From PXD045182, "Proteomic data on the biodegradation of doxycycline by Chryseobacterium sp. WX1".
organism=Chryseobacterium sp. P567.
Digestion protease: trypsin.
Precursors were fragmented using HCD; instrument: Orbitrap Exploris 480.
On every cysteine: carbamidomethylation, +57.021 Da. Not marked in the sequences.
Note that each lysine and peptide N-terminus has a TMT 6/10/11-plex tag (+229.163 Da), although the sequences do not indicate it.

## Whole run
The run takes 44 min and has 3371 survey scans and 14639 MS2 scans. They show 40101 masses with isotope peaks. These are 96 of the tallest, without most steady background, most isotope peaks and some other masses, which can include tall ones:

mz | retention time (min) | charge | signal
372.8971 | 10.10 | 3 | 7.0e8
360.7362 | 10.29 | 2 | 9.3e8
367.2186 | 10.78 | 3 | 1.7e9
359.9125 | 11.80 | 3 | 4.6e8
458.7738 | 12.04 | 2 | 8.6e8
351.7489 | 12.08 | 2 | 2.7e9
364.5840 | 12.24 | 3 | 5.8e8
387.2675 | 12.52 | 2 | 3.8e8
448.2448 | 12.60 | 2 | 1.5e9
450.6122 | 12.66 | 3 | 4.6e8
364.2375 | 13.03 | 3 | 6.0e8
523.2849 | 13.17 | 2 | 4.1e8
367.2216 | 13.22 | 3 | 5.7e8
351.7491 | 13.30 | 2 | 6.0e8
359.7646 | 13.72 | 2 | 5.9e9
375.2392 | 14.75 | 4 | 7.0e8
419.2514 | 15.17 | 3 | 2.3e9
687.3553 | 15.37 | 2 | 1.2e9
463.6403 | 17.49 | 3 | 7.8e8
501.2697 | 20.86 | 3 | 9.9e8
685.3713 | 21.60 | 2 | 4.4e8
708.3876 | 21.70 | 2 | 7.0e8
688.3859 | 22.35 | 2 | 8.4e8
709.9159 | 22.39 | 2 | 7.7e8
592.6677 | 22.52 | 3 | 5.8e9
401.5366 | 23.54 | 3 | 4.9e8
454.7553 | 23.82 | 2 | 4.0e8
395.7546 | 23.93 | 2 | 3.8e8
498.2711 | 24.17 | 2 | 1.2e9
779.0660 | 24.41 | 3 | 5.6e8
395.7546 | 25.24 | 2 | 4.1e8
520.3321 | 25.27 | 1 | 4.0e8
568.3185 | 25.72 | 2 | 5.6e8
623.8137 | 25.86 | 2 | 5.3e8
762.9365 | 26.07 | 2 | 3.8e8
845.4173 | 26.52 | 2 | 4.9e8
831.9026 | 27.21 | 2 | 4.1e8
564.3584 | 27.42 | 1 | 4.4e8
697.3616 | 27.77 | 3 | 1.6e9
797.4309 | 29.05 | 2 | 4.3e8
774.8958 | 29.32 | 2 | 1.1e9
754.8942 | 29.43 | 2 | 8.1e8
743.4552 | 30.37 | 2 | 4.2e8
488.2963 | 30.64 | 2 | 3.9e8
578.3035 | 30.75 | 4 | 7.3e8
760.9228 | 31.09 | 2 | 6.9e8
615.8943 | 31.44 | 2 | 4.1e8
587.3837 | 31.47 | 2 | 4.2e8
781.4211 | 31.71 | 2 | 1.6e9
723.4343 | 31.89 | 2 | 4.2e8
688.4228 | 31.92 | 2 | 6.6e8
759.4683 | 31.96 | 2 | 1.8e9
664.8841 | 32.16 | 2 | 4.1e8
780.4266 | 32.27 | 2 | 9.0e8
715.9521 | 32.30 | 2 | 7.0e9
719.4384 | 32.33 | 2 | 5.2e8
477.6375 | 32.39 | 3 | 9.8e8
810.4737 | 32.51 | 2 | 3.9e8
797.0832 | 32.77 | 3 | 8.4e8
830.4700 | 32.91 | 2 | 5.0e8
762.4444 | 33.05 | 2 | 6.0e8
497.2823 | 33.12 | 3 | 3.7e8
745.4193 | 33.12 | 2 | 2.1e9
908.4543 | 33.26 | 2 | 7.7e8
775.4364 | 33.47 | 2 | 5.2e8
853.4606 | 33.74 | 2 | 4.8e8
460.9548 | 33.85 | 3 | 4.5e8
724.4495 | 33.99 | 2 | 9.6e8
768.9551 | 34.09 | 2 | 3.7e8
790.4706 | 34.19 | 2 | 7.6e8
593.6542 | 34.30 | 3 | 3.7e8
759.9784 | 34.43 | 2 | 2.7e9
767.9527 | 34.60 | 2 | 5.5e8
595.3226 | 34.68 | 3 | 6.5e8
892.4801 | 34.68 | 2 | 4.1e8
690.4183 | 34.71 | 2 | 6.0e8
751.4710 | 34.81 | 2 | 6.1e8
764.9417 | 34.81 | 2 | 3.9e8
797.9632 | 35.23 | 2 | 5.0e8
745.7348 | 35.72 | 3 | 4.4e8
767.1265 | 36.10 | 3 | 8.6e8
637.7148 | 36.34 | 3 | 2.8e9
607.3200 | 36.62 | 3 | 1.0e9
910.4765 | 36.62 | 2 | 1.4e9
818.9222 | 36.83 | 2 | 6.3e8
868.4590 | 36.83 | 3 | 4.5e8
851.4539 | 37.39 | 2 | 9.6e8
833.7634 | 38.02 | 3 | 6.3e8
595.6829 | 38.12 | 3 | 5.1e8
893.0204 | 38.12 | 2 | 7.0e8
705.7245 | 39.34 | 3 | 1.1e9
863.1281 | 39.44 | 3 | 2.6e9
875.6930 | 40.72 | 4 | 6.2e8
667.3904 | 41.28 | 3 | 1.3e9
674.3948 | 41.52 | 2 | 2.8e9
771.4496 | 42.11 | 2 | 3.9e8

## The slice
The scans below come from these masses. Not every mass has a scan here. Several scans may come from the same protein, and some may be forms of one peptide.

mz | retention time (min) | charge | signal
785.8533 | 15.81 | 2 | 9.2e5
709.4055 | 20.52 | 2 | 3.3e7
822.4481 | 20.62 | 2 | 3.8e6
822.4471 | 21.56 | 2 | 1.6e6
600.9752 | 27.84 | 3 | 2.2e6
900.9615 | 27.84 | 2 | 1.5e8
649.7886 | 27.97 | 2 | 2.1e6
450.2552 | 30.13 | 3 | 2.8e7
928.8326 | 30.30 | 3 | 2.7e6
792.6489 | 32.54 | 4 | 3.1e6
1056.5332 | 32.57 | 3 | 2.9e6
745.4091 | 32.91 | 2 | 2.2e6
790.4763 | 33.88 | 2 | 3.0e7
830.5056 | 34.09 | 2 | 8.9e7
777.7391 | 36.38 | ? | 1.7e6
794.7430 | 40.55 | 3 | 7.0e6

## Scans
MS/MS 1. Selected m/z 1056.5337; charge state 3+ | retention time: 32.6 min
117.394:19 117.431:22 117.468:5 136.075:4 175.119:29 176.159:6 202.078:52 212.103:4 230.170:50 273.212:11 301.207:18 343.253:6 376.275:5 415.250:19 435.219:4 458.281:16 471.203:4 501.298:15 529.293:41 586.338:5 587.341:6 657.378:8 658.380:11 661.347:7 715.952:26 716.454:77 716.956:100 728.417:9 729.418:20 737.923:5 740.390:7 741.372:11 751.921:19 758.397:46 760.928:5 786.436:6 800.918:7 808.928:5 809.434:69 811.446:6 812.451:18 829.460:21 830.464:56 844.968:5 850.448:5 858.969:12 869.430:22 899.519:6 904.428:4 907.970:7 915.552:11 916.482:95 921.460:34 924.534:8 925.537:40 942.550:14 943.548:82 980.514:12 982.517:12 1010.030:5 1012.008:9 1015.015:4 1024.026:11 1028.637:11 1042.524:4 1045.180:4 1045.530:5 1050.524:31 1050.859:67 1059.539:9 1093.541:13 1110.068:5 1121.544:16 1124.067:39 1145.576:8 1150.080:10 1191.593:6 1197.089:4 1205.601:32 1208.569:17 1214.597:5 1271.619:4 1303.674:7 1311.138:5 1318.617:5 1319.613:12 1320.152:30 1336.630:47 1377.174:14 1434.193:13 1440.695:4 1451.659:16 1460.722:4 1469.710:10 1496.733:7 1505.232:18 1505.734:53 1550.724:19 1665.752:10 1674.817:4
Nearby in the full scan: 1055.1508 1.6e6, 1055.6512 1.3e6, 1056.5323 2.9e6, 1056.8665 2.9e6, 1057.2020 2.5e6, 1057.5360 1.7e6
Possible peptides:
* ANNPNEIYKDVDQSAEYPGGMGALR: confident
Protein: TonB family protein (EU348_01930, A0A411DI79, Chryseobacterium indologenes)
Assignments: 136.075 (imm(Y)), 175.119 (y1), 212.103 (internal NP), 230.170 (cleaved tag), 273.212 (a1), 301.207 (b1), 415.250 (b2), 471.203 (internal PGGMGA), 501.298 (a3), 529.293 (b3), 661.347 (y7), 740.390 (b5), 741.372 (y8-NH3), 751.921 (b9²⁺), 758.397 (y8), 800.918 (b10-NH3²⁺), 809.434 (b10²⁺), 850.448 (b11-NH3²⁺), 858.969 (b11²⁺), 869.430 (b6), 904.428 (y9-NH3), 907.970 (b12-NH3²⁺), 916.482 (b12²⁺), 921.460 (y9), 980.514 (b13²⁺), 982.517 (b7), 1012.008 (y17²⁺), 1015.015 (b14-H2O²⁺), 1024.026 (b14²⁺), 1050.859 (parent-NH3³⁺), 1059.539 (b15²⁺), 1093.541 (y18²⁺), 1121.544 (y11), 1124.067 (b16²⁺), 1145.576 (b8), 1150.080 (y19²⁺), 1197.089 (b17-NH3²⁺), 1205.601 (b17²⁺), 1208.569 (y12), 1214.597 (y20²⁺), 1271.619 (y21²⁺), 1311.138 (b20²⁺), 1318.617 (y13-H2O), 1319.613 (y13-NH3), 1320.152 (y22²⁺), 1336.630 (y13), 1377.174 (y23²⁺), 1434.193 (y24²⁺), 1440.695 (b23²⁺), 1451.659 (y14), 1550.724 (y15), 1665.752 (y16)

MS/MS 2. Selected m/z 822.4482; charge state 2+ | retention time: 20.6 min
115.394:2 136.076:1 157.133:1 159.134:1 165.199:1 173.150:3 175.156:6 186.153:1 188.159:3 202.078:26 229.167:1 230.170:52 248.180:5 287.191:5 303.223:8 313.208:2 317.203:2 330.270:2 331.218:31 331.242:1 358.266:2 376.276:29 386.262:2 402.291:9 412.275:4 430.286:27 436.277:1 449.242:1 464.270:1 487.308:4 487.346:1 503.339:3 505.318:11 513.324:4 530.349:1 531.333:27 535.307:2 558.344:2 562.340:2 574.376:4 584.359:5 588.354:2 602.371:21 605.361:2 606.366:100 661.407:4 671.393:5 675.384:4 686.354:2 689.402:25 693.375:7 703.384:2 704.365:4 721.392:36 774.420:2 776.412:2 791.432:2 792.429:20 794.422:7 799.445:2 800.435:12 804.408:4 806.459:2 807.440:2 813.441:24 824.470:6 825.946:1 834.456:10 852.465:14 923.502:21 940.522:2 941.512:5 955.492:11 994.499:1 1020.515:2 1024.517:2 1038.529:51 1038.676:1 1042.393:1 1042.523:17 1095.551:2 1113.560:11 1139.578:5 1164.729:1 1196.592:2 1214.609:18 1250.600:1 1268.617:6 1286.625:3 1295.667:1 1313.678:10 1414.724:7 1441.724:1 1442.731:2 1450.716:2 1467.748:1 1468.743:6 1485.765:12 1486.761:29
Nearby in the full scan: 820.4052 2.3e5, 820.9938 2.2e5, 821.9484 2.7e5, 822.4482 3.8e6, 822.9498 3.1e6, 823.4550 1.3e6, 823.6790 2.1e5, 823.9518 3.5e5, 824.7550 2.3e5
Possible peptides:
* TVTASYAN[Deamidated]TEK: confident
Protein: TolC family protein (EU348_15825, A0A411DQF6, Chryseobacterium indologenes)
Assignments: 136.076 (imm(Y)), 230.170 (cleaved tag), 303.223 (a1), 331.218 (b1), 358.266 (y1-H2O), 376.276 (y1), 402.291 (a2), 412.275 (b2-H2O), 430.286 (b2), 487.308 (y2-H2O), 503.339 (a3), 505.318 (y2), 513.324 (b3-H2O), 531.333 (b3), 574.376 (a4), 584.359 (b4-H2O), 588.354 (y3-H2O), 602.371 (b4), 606.366 (y3), 661.407 (a5), 671.393 (b5-H2O), 689.402 (b5), 703.384 (y4-H2O), 704.365 (y4-NH3), 721.392 (y4), 774.420 (y5-H2O), 792.429 (y5), 813.441 (parent-H2O²⁺), 824.470 (a6), 834.456 (b6-H2O), 852.465 (b6), 923.502 (b7), 955.492 (y6), 1020.515 (b8-H2O), 1024.517 (y7-H2O), 1038.529 (b8), 1042.523 (y7), 1095.551 (y8-H2O), 1113.560 (y8), 1139.578 (b9), 1196.592 (y9-H2O), 1214.609 (y9), 1250.600 (b10-H2O), 1268.617 (b10), 1295.667 (y10-H2O), 1313.678 (y10)

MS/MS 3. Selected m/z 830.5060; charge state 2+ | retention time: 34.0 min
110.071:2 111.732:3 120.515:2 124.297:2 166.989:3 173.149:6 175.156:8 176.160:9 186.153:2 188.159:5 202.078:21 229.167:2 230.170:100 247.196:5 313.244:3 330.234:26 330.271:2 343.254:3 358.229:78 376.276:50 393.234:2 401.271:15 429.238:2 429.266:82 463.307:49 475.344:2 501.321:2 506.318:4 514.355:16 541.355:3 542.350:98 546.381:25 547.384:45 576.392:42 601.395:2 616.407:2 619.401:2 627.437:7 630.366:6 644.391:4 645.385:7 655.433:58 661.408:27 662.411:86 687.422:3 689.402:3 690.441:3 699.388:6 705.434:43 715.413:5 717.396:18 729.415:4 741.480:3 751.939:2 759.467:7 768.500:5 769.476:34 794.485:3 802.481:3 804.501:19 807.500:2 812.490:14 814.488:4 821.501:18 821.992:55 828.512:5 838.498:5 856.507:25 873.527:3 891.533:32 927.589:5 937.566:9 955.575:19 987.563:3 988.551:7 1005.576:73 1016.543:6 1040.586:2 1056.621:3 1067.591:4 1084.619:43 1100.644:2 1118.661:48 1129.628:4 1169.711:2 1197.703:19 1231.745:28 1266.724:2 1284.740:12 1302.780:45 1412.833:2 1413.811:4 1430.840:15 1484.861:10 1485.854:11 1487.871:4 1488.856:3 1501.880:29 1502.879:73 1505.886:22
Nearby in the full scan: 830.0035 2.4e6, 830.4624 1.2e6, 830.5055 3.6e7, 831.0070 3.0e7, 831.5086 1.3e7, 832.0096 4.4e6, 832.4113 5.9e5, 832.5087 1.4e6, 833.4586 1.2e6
Possible peptides:
* QALINSVELSK: confident
Protein: TolC family protein (EU348_15825, A0A411DQF6, Chryseobacterium indologenes)
Assignments: 230.170 (cleaved tag), 330.234 (a1), 358.229 (b1), 376.276 (y1), 401.271 (a2), 429.266 (b2), 463.307 (y2), 514.355 (a3), 542.350 (b3), 576.392 (y3), 627.437 (a4), 655.433 (b4), 687.422 (y4-H2O), 705.434 (y4), 741.480 (a5), 769.476 (b5), 804.501 (y5), 821.501 (parent-H2O²⁺), 821.992 (parent-NH3²⁺), 828.512 (a6), 838.498 (b6-H2O), 856.507 (b6), 873.527 (y6-H2O), 891.533 (y6), 937.566 (b7-H2O), 955.575 (b7), 987.563 (y7-H2O), 988.551 (y7-NH3), 1005.576 (y7), 1056.621 (a8), 1067.591 (b8-NH3), 1084.619 (b8), 1100.644 (y8-H2O), 1118.661 (y8), 1169.711 (a9), 1197.703 (b9), 1231.745 (y9), 1266.724 (b10-H2O), 1284.740 (b10), 1302.780 (y10)

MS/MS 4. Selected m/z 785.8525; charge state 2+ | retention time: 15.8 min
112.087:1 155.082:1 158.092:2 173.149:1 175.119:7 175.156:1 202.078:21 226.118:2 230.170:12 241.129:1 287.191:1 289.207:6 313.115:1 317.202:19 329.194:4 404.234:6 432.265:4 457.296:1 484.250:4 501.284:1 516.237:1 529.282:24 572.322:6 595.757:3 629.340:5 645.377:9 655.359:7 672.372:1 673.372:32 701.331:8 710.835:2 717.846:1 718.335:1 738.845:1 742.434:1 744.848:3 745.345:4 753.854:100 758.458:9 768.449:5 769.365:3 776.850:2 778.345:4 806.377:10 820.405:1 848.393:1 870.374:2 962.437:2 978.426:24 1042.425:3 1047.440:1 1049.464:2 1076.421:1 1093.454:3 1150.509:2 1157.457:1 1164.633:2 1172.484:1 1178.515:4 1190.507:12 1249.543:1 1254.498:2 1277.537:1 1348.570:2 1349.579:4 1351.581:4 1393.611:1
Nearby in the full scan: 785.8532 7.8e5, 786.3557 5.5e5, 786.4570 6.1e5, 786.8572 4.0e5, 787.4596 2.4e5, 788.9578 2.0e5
Possible peptides:
* SPN[Deamidated]GDFNSEAM[Oxidation]R: confident
Protein: TonB family protein (EU348_01930, A0A411DI79, Chryseobacterium indologenes)
Assignments: 112.087 (imm(R-NH3)), 158.092 (y1-NH3), 175.119 (y1), 230.170 (cleaved tag), 289.207 (a1), 317.202 (b1), 329.194 (y3-CH4SO), 501.284 (a3), 529.282 (b3), 701.331 (b5), 753.854 (parent-CH4SO²⁺), 776.850 (parent-H2O²⁺), 806.377 (y7-CH4SO), 820.405 (a6), 848.393 (b6), 870.374 (y7), 962.437 (b7), 978.426 (y9-CH4SO), 1042.425 (y9), 1049.464 (b8), 1093.454 (y10-CH4SO), 1157.457 (y10), 1178.515 (b9), 1190.507 (y11-CH4SO), 1249.543 (b10), 1254.498 (y11)

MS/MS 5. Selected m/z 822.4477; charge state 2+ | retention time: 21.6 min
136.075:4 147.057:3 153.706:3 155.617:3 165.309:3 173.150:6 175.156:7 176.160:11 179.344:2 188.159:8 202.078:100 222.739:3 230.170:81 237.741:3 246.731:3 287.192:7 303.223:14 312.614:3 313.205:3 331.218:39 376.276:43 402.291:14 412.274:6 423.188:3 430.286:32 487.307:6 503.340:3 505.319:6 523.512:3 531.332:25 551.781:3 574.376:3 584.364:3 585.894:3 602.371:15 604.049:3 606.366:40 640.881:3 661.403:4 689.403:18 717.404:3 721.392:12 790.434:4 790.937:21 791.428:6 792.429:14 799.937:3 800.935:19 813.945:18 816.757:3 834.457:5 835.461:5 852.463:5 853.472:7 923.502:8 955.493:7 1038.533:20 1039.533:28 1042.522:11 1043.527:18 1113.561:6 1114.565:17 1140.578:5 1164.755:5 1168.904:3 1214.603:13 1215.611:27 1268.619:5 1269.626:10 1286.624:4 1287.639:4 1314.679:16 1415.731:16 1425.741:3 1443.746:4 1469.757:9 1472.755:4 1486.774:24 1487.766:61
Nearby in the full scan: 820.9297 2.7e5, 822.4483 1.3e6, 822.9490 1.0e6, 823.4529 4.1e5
The same precursor as scan 2. The peaks in common include that scan's y2, y3, y4, y5, y6, y7, y8 and y9.
Possible peptides:
* TVTASYAN[Deamidated]TEK: confident
Protein: TolC family protein (EU348_15825, A0A411DQF6, Chryseobacterium indologenes)
Assignments: 136.075 (imm(Y)), 230.170 (cleaved tag), 303.223 (a1), 331.218 (b1), 376.276 (y1), 402.291 (a2), 412.274 (b2-H2O), 423.188 (internal TASY), 430.286 (b2), 487.307 (y2-H2O), 503.340 (a3), 505.319 (y2), 531.332 (b3), 574.376 (a4), 584.364 (b4-H2O), 602.371 (b4), 606.366 (y3), 661.403 (a5), 689.403 (b5), 721.392 (y4), 792.429 (y5), 834.457 (b6-H2O), 852.463 (b6), 923.502 (b7), 955.493 (y6), 1038.533 (b8), 1042.522 (y7), 1113.561 (y8), 1214.603 (y9), 1268.619 (b10)

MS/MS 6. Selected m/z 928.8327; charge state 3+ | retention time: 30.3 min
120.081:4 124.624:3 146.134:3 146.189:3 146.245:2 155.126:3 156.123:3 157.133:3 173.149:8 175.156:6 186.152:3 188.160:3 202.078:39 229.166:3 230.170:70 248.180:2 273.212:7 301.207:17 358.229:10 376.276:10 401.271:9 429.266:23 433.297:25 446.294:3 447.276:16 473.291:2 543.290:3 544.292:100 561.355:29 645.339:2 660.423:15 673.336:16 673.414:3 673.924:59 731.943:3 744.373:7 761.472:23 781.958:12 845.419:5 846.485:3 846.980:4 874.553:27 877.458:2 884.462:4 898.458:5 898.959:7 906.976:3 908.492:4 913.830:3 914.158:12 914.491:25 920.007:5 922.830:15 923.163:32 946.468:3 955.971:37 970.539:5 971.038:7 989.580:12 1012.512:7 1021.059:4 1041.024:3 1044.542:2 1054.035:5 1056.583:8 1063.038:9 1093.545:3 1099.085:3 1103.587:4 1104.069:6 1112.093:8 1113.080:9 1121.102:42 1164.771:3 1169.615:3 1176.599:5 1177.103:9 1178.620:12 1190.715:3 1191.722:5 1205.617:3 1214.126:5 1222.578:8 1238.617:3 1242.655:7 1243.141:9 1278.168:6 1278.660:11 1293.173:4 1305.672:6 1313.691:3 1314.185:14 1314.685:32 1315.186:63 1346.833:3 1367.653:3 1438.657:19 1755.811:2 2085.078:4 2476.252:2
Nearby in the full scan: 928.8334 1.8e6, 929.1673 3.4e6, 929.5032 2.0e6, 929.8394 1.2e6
Possible peptides:
* AGAN[Deamidated]EATTFETDKDLTVQGK: tentative
* AGAN[Deamidated]EATTFETDKDITVQGK: tentative
Protein: DUF2911 domain-containing protein (EG352_07980, A0A1Z3W282, Chryseobacterium indologenes)
Assignments under the best match: 120.081 (imm(F)), 230.170 (cleaved tag), 273.212 (a1), 301.207 (b1), 358.229 (b2), 376.276 (y1), 401.271 (a3), 429.266 (b3), 433.297 (y2), 473.291 (internal DK), 544.292 (b4), 561.355 (y3), 645.339 (a5), 660.423 (y4), 673.336 (b5), 673.924 (y8²⁺), 744.373 (b6), 761.472 (y5), 781.958 (y10²⁺), 845.419 (b7), 846.485 (y11²⁺), 846.980 (y11²⁺+i), 874.553 (y6), 898.458 (b13²⁺), 898.959 (b13²⁺+i), 920.007 (y12²⁺), 922.830 (parent-H2O³⁺), 923.163 (parent-NH3³⁺), 946.468 (b8), 955.971 (b14²⁺), 970.539 (y13²⁺), 971.038 (y13²⁺+i), 989.580 (y7), 1012.512 (b15²⁺), 1021.059 (y14²⁺), 1054.035 (b16-H2O²⁺), 1056.583 (y15²⁺), 1063.038 (b16²⁺), 1093.545 (b9), 1104.069 (b17-NH3²⁺), 1112.093 (y16-H2O²⁺), 1121.102 (y16²⁺), 1169.615 (y17-H2O²⁺), 1176.599 (b18²⁺), 1177.103 (b18²⁺+i), 1178.620 (y17²⁺), 1205.617 (y18-NH3²⁺), 1214.126 (y18²⁺), 1222.578 (b10), 1242.655 (y19²⁺), 1346.833 (y8), 1438.657 (b12)

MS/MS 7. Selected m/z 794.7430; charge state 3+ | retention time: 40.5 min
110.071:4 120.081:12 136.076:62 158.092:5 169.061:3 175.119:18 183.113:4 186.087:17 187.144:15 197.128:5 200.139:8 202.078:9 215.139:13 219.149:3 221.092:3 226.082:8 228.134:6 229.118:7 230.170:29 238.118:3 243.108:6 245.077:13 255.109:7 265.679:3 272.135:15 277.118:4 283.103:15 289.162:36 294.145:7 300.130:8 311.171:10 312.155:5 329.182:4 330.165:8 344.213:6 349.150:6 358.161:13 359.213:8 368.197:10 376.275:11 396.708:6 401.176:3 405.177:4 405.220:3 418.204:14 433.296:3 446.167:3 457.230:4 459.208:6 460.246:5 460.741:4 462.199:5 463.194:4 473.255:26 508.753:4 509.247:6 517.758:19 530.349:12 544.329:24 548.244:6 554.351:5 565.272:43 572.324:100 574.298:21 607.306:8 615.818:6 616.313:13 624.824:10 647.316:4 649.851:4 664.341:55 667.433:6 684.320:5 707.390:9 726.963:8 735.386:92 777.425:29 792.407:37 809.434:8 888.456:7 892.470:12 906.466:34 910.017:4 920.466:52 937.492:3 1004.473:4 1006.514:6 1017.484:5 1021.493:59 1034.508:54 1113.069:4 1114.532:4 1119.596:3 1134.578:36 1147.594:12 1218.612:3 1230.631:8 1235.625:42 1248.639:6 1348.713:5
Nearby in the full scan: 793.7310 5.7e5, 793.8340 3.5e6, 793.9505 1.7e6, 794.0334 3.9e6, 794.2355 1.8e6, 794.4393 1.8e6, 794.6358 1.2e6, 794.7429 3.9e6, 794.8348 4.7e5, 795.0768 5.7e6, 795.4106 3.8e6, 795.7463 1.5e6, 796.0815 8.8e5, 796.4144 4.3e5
Possible peptides:
* ENVYGQNLTLDEIVFENR: confident
Protein: TonB family protein (EU348_01930, A0A411DI79, Chryseobacterium indologenes)
Assignments: 120.081 (imm(F)), 136.076 (imm(Y)), 158.092 (y1-NH3), 175.119 (y1), 186.087 (internal GQ), 187.144 (internal LT-CO), 197.128 (internal LT-H2O), 200.139 (internal NL-CO), 215.139 (internal LT), 221.092 (internal YG), 228.134 (internal NL), 229.118 (internal LD), 230.170 (cleaved tag), 243.108 (internal QN), 245.077 (internal DE), 272.135 (y2-NH3), 277.118 (internal FE), 289.162 (y2), 300.130 (internal GQN), 311.171 (internal NLT-H2O), 312.155 (internal TLD-H2O), 329.182 (internal NLT), 330.165 (internal TLD), 349.150 (internal YGQ), 358.161 (internal LDE), 359.213 (b1), 401.176 (y3-NH3), 418.204 (y3), 457.230 (internal DEIV), 459.208 (internal TLDE), 463.194 (internal YGQN), 473.255 (b2), 544.329 (a3), 548.244 (y4-NH3), 565.272 (y4), 572.324 (b3), 647.316 (y5-NH3), 664.341 (y5), 707.390 (a4), 735.386 (b4), 777.425 (y6), 792.407 (b5), 888.456 (y7-H2O), 892.470 (a6), 906.466 (y7), 920.466 (b6), 1004.473 (y8-NH3), 1006.514 (a7), 1017.484 (b7-NH3), 1021.493 (y8), 1034.508 (b7), 1119.596 (a8), 1134.578 (y9), 1147.594 (b8), 1230.631 (b9-H2O), 1235.625 (y10), 1248.639 (b9), 1348.713 (y11)

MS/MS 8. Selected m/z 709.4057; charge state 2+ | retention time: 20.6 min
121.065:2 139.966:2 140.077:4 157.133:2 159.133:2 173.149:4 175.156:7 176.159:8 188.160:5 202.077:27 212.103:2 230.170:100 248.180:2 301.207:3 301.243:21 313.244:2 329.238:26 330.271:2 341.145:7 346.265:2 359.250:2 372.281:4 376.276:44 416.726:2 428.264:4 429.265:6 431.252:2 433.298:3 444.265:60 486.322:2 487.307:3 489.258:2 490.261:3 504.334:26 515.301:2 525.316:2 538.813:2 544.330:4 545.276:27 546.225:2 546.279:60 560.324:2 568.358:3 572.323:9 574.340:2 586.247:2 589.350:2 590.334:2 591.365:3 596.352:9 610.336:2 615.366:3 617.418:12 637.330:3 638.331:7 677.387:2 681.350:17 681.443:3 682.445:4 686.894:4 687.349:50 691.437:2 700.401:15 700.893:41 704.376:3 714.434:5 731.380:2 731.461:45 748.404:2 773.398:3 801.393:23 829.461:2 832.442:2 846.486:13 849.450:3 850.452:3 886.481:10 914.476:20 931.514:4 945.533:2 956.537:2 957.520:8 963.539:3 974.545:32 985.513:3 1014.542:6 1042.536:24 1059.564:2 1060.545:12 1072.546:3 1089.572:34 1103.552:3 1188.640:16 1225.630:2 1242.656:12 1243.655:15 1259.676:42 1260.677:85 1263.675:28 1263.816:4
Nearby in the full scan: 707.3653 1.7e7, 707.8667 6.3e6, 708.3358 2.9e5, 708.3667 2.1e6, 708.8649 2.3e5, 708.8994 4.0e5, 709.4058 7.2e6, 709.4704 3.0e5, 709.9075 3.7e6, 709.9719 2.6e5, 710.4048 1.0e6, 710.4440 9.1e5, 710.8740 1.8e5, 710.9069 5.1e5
Possible peptides:
* VDQDNLQK: confident
Protein: Methylmalonyl Co-A mutase-associated GTPase MeaB (meaB, A0A411DP42, Chryseobacterium indologenes)
Assignments: 230.170 (cleaved tag), 301.243 (a1), 329.238 (b1), 359.250 (y1-NH3), 376.276 (y1), 444.265 (b2), 486.322 (y2-H2O), 487.307 (y2-NH3), 504.334 (y2), 544.330 (a3), 572.323 (b3), 617.418 (y3), 687.349 (b4), 700.401 (parent-H2O²⁺), 700.893 (parent-NH3²⁺), 714.434 (y4-NH3), 731.461 (y4), 773.398 (a5), 801.393 (b5), 829.461 (y5-NH3), 846.486 (y5), 886.481 (a6), 914.476 (b6), 956.537 (y6-H2O), 957.520 (y6-NH3), 974.545 (y6), 1014.542 (a7), 1042.536 (b7), 1072.546 (y7-NH3), 1089.572 (y7)

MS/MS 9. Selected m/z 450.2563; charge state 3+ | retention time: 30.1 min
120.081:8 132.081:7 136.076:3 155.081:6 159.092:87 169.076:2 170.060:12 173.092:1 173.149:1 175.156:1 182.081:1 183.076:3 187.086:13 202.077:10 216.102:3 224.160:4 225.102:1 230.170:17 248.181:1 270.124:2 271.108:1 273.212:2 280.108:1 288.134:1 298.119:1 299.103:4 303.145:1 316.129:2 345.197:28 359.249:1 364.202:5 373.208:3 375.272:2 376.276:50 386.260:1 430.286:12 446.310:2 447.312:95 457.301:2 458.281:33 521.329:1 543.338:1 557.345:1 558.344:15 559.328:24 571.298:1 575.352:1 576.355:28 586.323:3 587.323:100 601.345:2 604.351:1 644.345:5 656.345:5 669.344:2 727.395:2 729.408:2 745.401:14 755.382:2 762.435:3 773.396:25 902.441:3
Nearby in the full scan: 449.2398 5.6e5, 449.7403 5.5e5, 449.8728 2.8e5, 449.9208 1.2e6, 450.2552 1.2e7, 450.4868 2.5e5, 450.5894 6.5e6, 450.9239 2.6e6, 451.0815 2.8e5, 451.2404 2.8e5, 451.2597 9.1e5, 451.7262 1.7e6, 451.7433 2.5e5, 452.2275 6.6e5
Possible peptides:
* DLEWEAK: fairly confident
Protein: Fumarate hydratase class I (EU348_13525, A0A411DP99, Chryseobacterium indologenes)
Assignments: 159.092 (imm(W)), 224.160 (y2²⁺), 230.170 (cleaved tag), 288.134 (internal EW-CO), 298.119 (internal EW-H2O), 316.129 (internal EW), 345.197 (b1), 359.249 (y1-NH3), 373.208 (y4-NH3²⁺), 376.276 (y1), 430.286 (a2), 447.312 (y2), 458.281 (b2), 558.344 (y3-H2O), 559.328 (a3), 576.355 (y3), 587.323 (b3), 745.401 (y4-NH3), 762.435 (y4), 773.396 (b4), 902.441 (b5)

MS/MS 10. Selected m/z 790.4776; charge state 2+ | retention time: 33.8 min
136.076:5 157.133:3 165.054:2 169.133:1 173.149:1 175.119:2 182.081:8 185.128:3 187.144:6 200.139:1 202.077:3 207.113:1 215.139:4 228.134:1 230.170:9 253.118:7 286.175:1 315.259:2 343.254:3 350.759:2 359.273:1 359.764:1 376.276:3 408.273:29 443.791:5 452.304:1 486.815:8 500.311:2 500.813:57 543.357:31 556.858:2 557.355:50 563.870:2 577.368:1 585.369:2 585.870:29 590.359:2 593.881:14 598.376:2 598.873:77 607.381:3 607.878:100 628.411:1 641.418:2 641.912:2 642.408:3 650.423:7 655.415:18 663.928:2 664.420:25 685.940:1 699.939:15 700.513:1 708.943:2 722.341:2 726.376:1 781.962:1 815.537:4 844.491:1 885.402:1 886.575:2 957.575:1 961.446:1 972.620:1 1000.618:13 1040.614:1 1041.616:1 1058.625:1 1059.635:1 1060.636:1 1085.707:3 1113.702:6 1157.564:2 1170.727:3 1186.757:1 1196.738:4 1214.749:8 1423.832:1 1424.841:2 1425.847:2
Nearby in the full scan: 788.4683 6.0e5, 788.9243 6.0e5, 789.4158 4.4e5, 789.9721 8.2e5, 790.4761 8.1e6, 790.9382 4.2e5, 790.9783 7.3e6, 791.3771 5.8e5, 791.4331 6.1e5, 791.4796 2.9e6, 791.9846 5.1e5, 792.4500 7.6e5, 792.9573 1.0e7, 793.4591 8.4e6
Possible peptides:
* IKDANITIAY: confident
Protein: DUF2911 domain-containing protein (EG352_07980, A0A1Z3W282, Chryseobacterium indologenes)
Assignments: 136.076 (imm(Y)), 157.133 (internal IA-CO), 182.081 (y1), 185.128 (internal IA), 187.144 (internal IT-CO), 200.139 (internal NI-CO), 215.139 (internal IT), 228.134 (internal NI), 230.170 (cleaved tag), 253.118 (y2), 286.175 (internal TIA), 315.259 (a1), 343.254 (b1), 500.813 (b5²⁺), 557.355 (b6²⁺), 598.873 (b7-H2O²⁺), 607.878 (b7²⁺), 655.415 (b8-H2O²⁺), 664.420 (b8²⁺), 699.939 (b9²⁺), 700.513 (b2), 781.962 (parent-NH3²⁺), 815.537 (b3), 886.575 (b4), 972.620 (a5), 1000.618 (b5), 1085.707 (a6), 1113.702 (b6), 1186.757 (a7), 1196.738 (b7-H2O), 1214.749 (b7)

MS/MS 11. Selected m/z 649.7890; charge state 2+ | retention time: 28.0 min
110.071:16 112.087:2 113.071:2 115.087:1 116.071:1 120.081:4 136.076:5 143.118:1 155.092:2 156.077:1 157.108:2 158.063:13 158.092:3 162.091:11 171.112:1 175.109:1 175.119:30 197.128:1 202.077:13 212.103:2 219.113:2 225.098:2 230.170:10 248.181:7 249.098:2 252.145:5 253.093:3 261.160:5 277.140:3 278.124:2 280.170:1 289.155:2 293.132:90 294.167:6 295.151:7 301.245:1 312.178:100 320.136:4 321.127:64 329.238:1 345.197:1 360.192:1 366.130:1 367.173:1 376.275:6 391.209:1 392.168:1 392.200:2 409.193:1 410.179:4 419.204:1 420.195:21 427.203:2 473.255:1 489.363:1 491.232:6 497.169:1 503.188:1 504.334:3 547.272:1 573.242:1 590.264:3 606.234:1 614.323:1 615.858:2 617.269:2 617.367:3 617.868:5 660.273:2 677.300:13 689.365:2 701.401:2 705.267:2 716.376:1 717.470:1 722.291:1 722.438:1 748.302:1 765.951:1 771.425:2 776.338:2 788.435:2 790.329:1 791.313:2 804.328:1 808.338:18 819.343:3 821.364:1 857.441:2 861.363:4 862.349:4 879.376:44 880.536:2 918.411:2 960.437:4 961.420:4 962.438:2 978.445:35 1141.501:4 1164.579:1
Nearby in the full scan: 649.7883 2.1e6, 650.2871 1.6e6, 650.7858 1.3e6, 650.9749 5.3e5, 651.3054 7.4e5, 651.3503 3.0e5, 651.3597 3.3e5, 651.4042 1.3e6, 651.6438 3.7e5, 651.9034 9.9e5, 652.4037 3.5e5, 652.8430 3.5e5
Possible peptides: none found

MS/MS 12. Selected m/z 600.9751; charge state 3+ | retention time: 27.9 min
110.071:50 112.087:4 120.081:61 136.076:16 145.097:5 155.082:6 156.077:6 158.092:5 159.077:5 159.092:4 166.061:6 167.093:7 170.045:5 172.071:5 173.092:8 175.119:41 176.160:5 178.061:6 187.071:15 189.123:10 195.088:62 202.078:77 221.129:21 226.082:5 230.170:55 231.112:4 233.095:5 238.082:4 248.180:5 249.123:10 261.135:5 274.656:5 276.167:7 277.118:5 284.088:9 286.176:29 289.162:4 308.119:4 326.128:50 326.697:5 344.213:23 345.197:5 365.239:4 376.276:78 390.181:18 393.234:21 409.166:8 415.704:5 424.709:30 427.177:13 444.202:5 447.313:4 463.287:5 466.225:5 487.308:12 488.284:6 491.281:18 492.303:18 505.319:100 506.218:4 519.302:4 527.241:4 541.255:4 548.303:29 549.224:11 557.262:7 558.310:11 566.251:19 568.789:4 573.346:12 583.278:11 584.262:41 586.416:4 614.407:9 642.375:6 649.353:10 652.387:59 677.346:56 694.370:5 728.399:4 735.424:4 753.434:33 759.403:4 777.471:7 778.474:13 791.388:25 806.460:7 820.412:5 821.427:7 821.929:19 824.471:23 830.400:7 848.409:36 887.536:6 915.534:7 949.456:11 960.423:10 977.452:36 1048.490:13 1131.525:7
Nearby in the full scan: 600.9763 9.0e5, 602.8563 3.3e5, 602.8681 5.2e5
Possible peptides:
* NFGENGEATFEK: confident
Protein: DNA-binding protein (AOB46_18945, A0A0N0ZV13, Chryseobacterium indologenes)
Assignments: 120.081 (imm(F)), 145.097 (internal AT-CO), 155.082 (internal AT-H2O), 159.077 (internal GE-CO), 172.071 (internal NG), 173.092 (internal AT), 187.071 (internal GE), 221.129 (internal TF-CO), 230.170 (cleaved tag), 231.112 (internal TF-H2O), 249.123 (internal TF), 277.118 (internal FE), 326.697 (y3²⁺), 344.213 (b1), 376.276 (y1), 463.287 (a2), 487.308 (y2-H2O), 491.281 (b2), 505.319 (y2), 548.303 (b3), 649.353 (a4), 652.387 (y3), 677.346 (b4), 735.424 (y4-H2O), 753.434 (y4), 791.388 (b5), 806.460 (y5-H2O), 820.412 (a6), 824.471 (y5), 830.400 (b6-H2O), 848.409 (b6), 949.456 (a7), 960.423 (b7-NH3), 977.452 (b7), 1048.490 (b8), 1131.525 (b9-H2O)

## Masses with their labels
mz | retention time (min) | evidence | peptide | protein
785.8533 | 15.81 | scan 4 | SPN[Deamidated]GDFNSEAM[Oxidation]R | TonB family protein (A0A411DI79)
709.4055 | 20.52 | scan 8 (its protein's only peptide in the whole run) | VDQDNLQK | meaB (rests on one peptide)
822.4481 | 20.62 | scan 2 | TVTASYAN[Deamidated]TEK | TolC family protein (A0A411DQF6)
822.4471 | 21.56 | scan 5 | TVTASYAN[Deamidated]TEK | TolC family protein (A0A411DQF6)
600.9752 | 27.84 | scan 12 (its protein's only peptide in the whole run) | NFGENGEATFEK | DNA-binding protein (A0A0N0ZV13) (rests on one peptide)
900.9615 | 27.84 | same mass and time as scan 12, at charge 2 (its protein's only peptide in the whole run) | NFGENGEATFEK | DNA-binding protein (A0A0N0ZV13) (rests on one peptide)
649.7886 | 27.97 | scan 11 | not assigned | -
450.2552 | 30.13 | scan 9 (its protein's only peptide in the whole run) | DLEWEAK | Fumarate hydratase class I (A0A411DP99) (rests on one peptide)
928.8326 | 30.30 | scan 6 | AGAN[Deamidated]EATTFETDKDLTVQGK (I or L uncertain) | DUF2911 domain-containing protein (A0A1Z3W282)
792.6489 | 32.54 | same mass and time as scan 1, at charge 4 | ANNPNEIYKDVDQSAEYPGGMGALR | TonB family protein (A0A411DI79)
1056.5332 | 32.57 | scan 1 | ANNPNEIYKDVDQSAEYPGGMGALR | TonB family protein (A0A411DI79)
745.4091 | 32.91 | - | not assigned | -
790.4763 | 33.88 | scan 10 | IKDANITIAY | DUF2911 domain-containing protein (A0A1Z3W282)
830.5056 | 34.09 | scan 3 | QALINSVELSK | TolC family protein (A0A411DQF6)
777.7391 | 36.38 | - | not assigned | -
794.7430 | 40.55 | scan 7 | ENVYGQNLTLDEIVFENR | TonB family protein (A0A411DI79)

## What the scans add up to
- Scans 1, 4 and 7: 3 peptides of TonB family protein (EU348_01930, A0A411DI79, Chryseobacterium indologenes). These scans cover residues 4-21, 172-196 and 238-249 of its 280 residues.
- Scans 2, 3 and 5: 2 peptides of TolC family protein (EU348_15825, A0A411DQF6, Chryseobacterium indologenes). These scans cover residues 168-178 and 212-222 of its 450 residues.
- Scans 6 and 10: 2 peptides of DUF2911 domain-containing protein (EG352_07980, A0A1Z3W282, Chryseobacterium indologenes). These scans cover residues 40-49 and 72-91 of its 172 residues.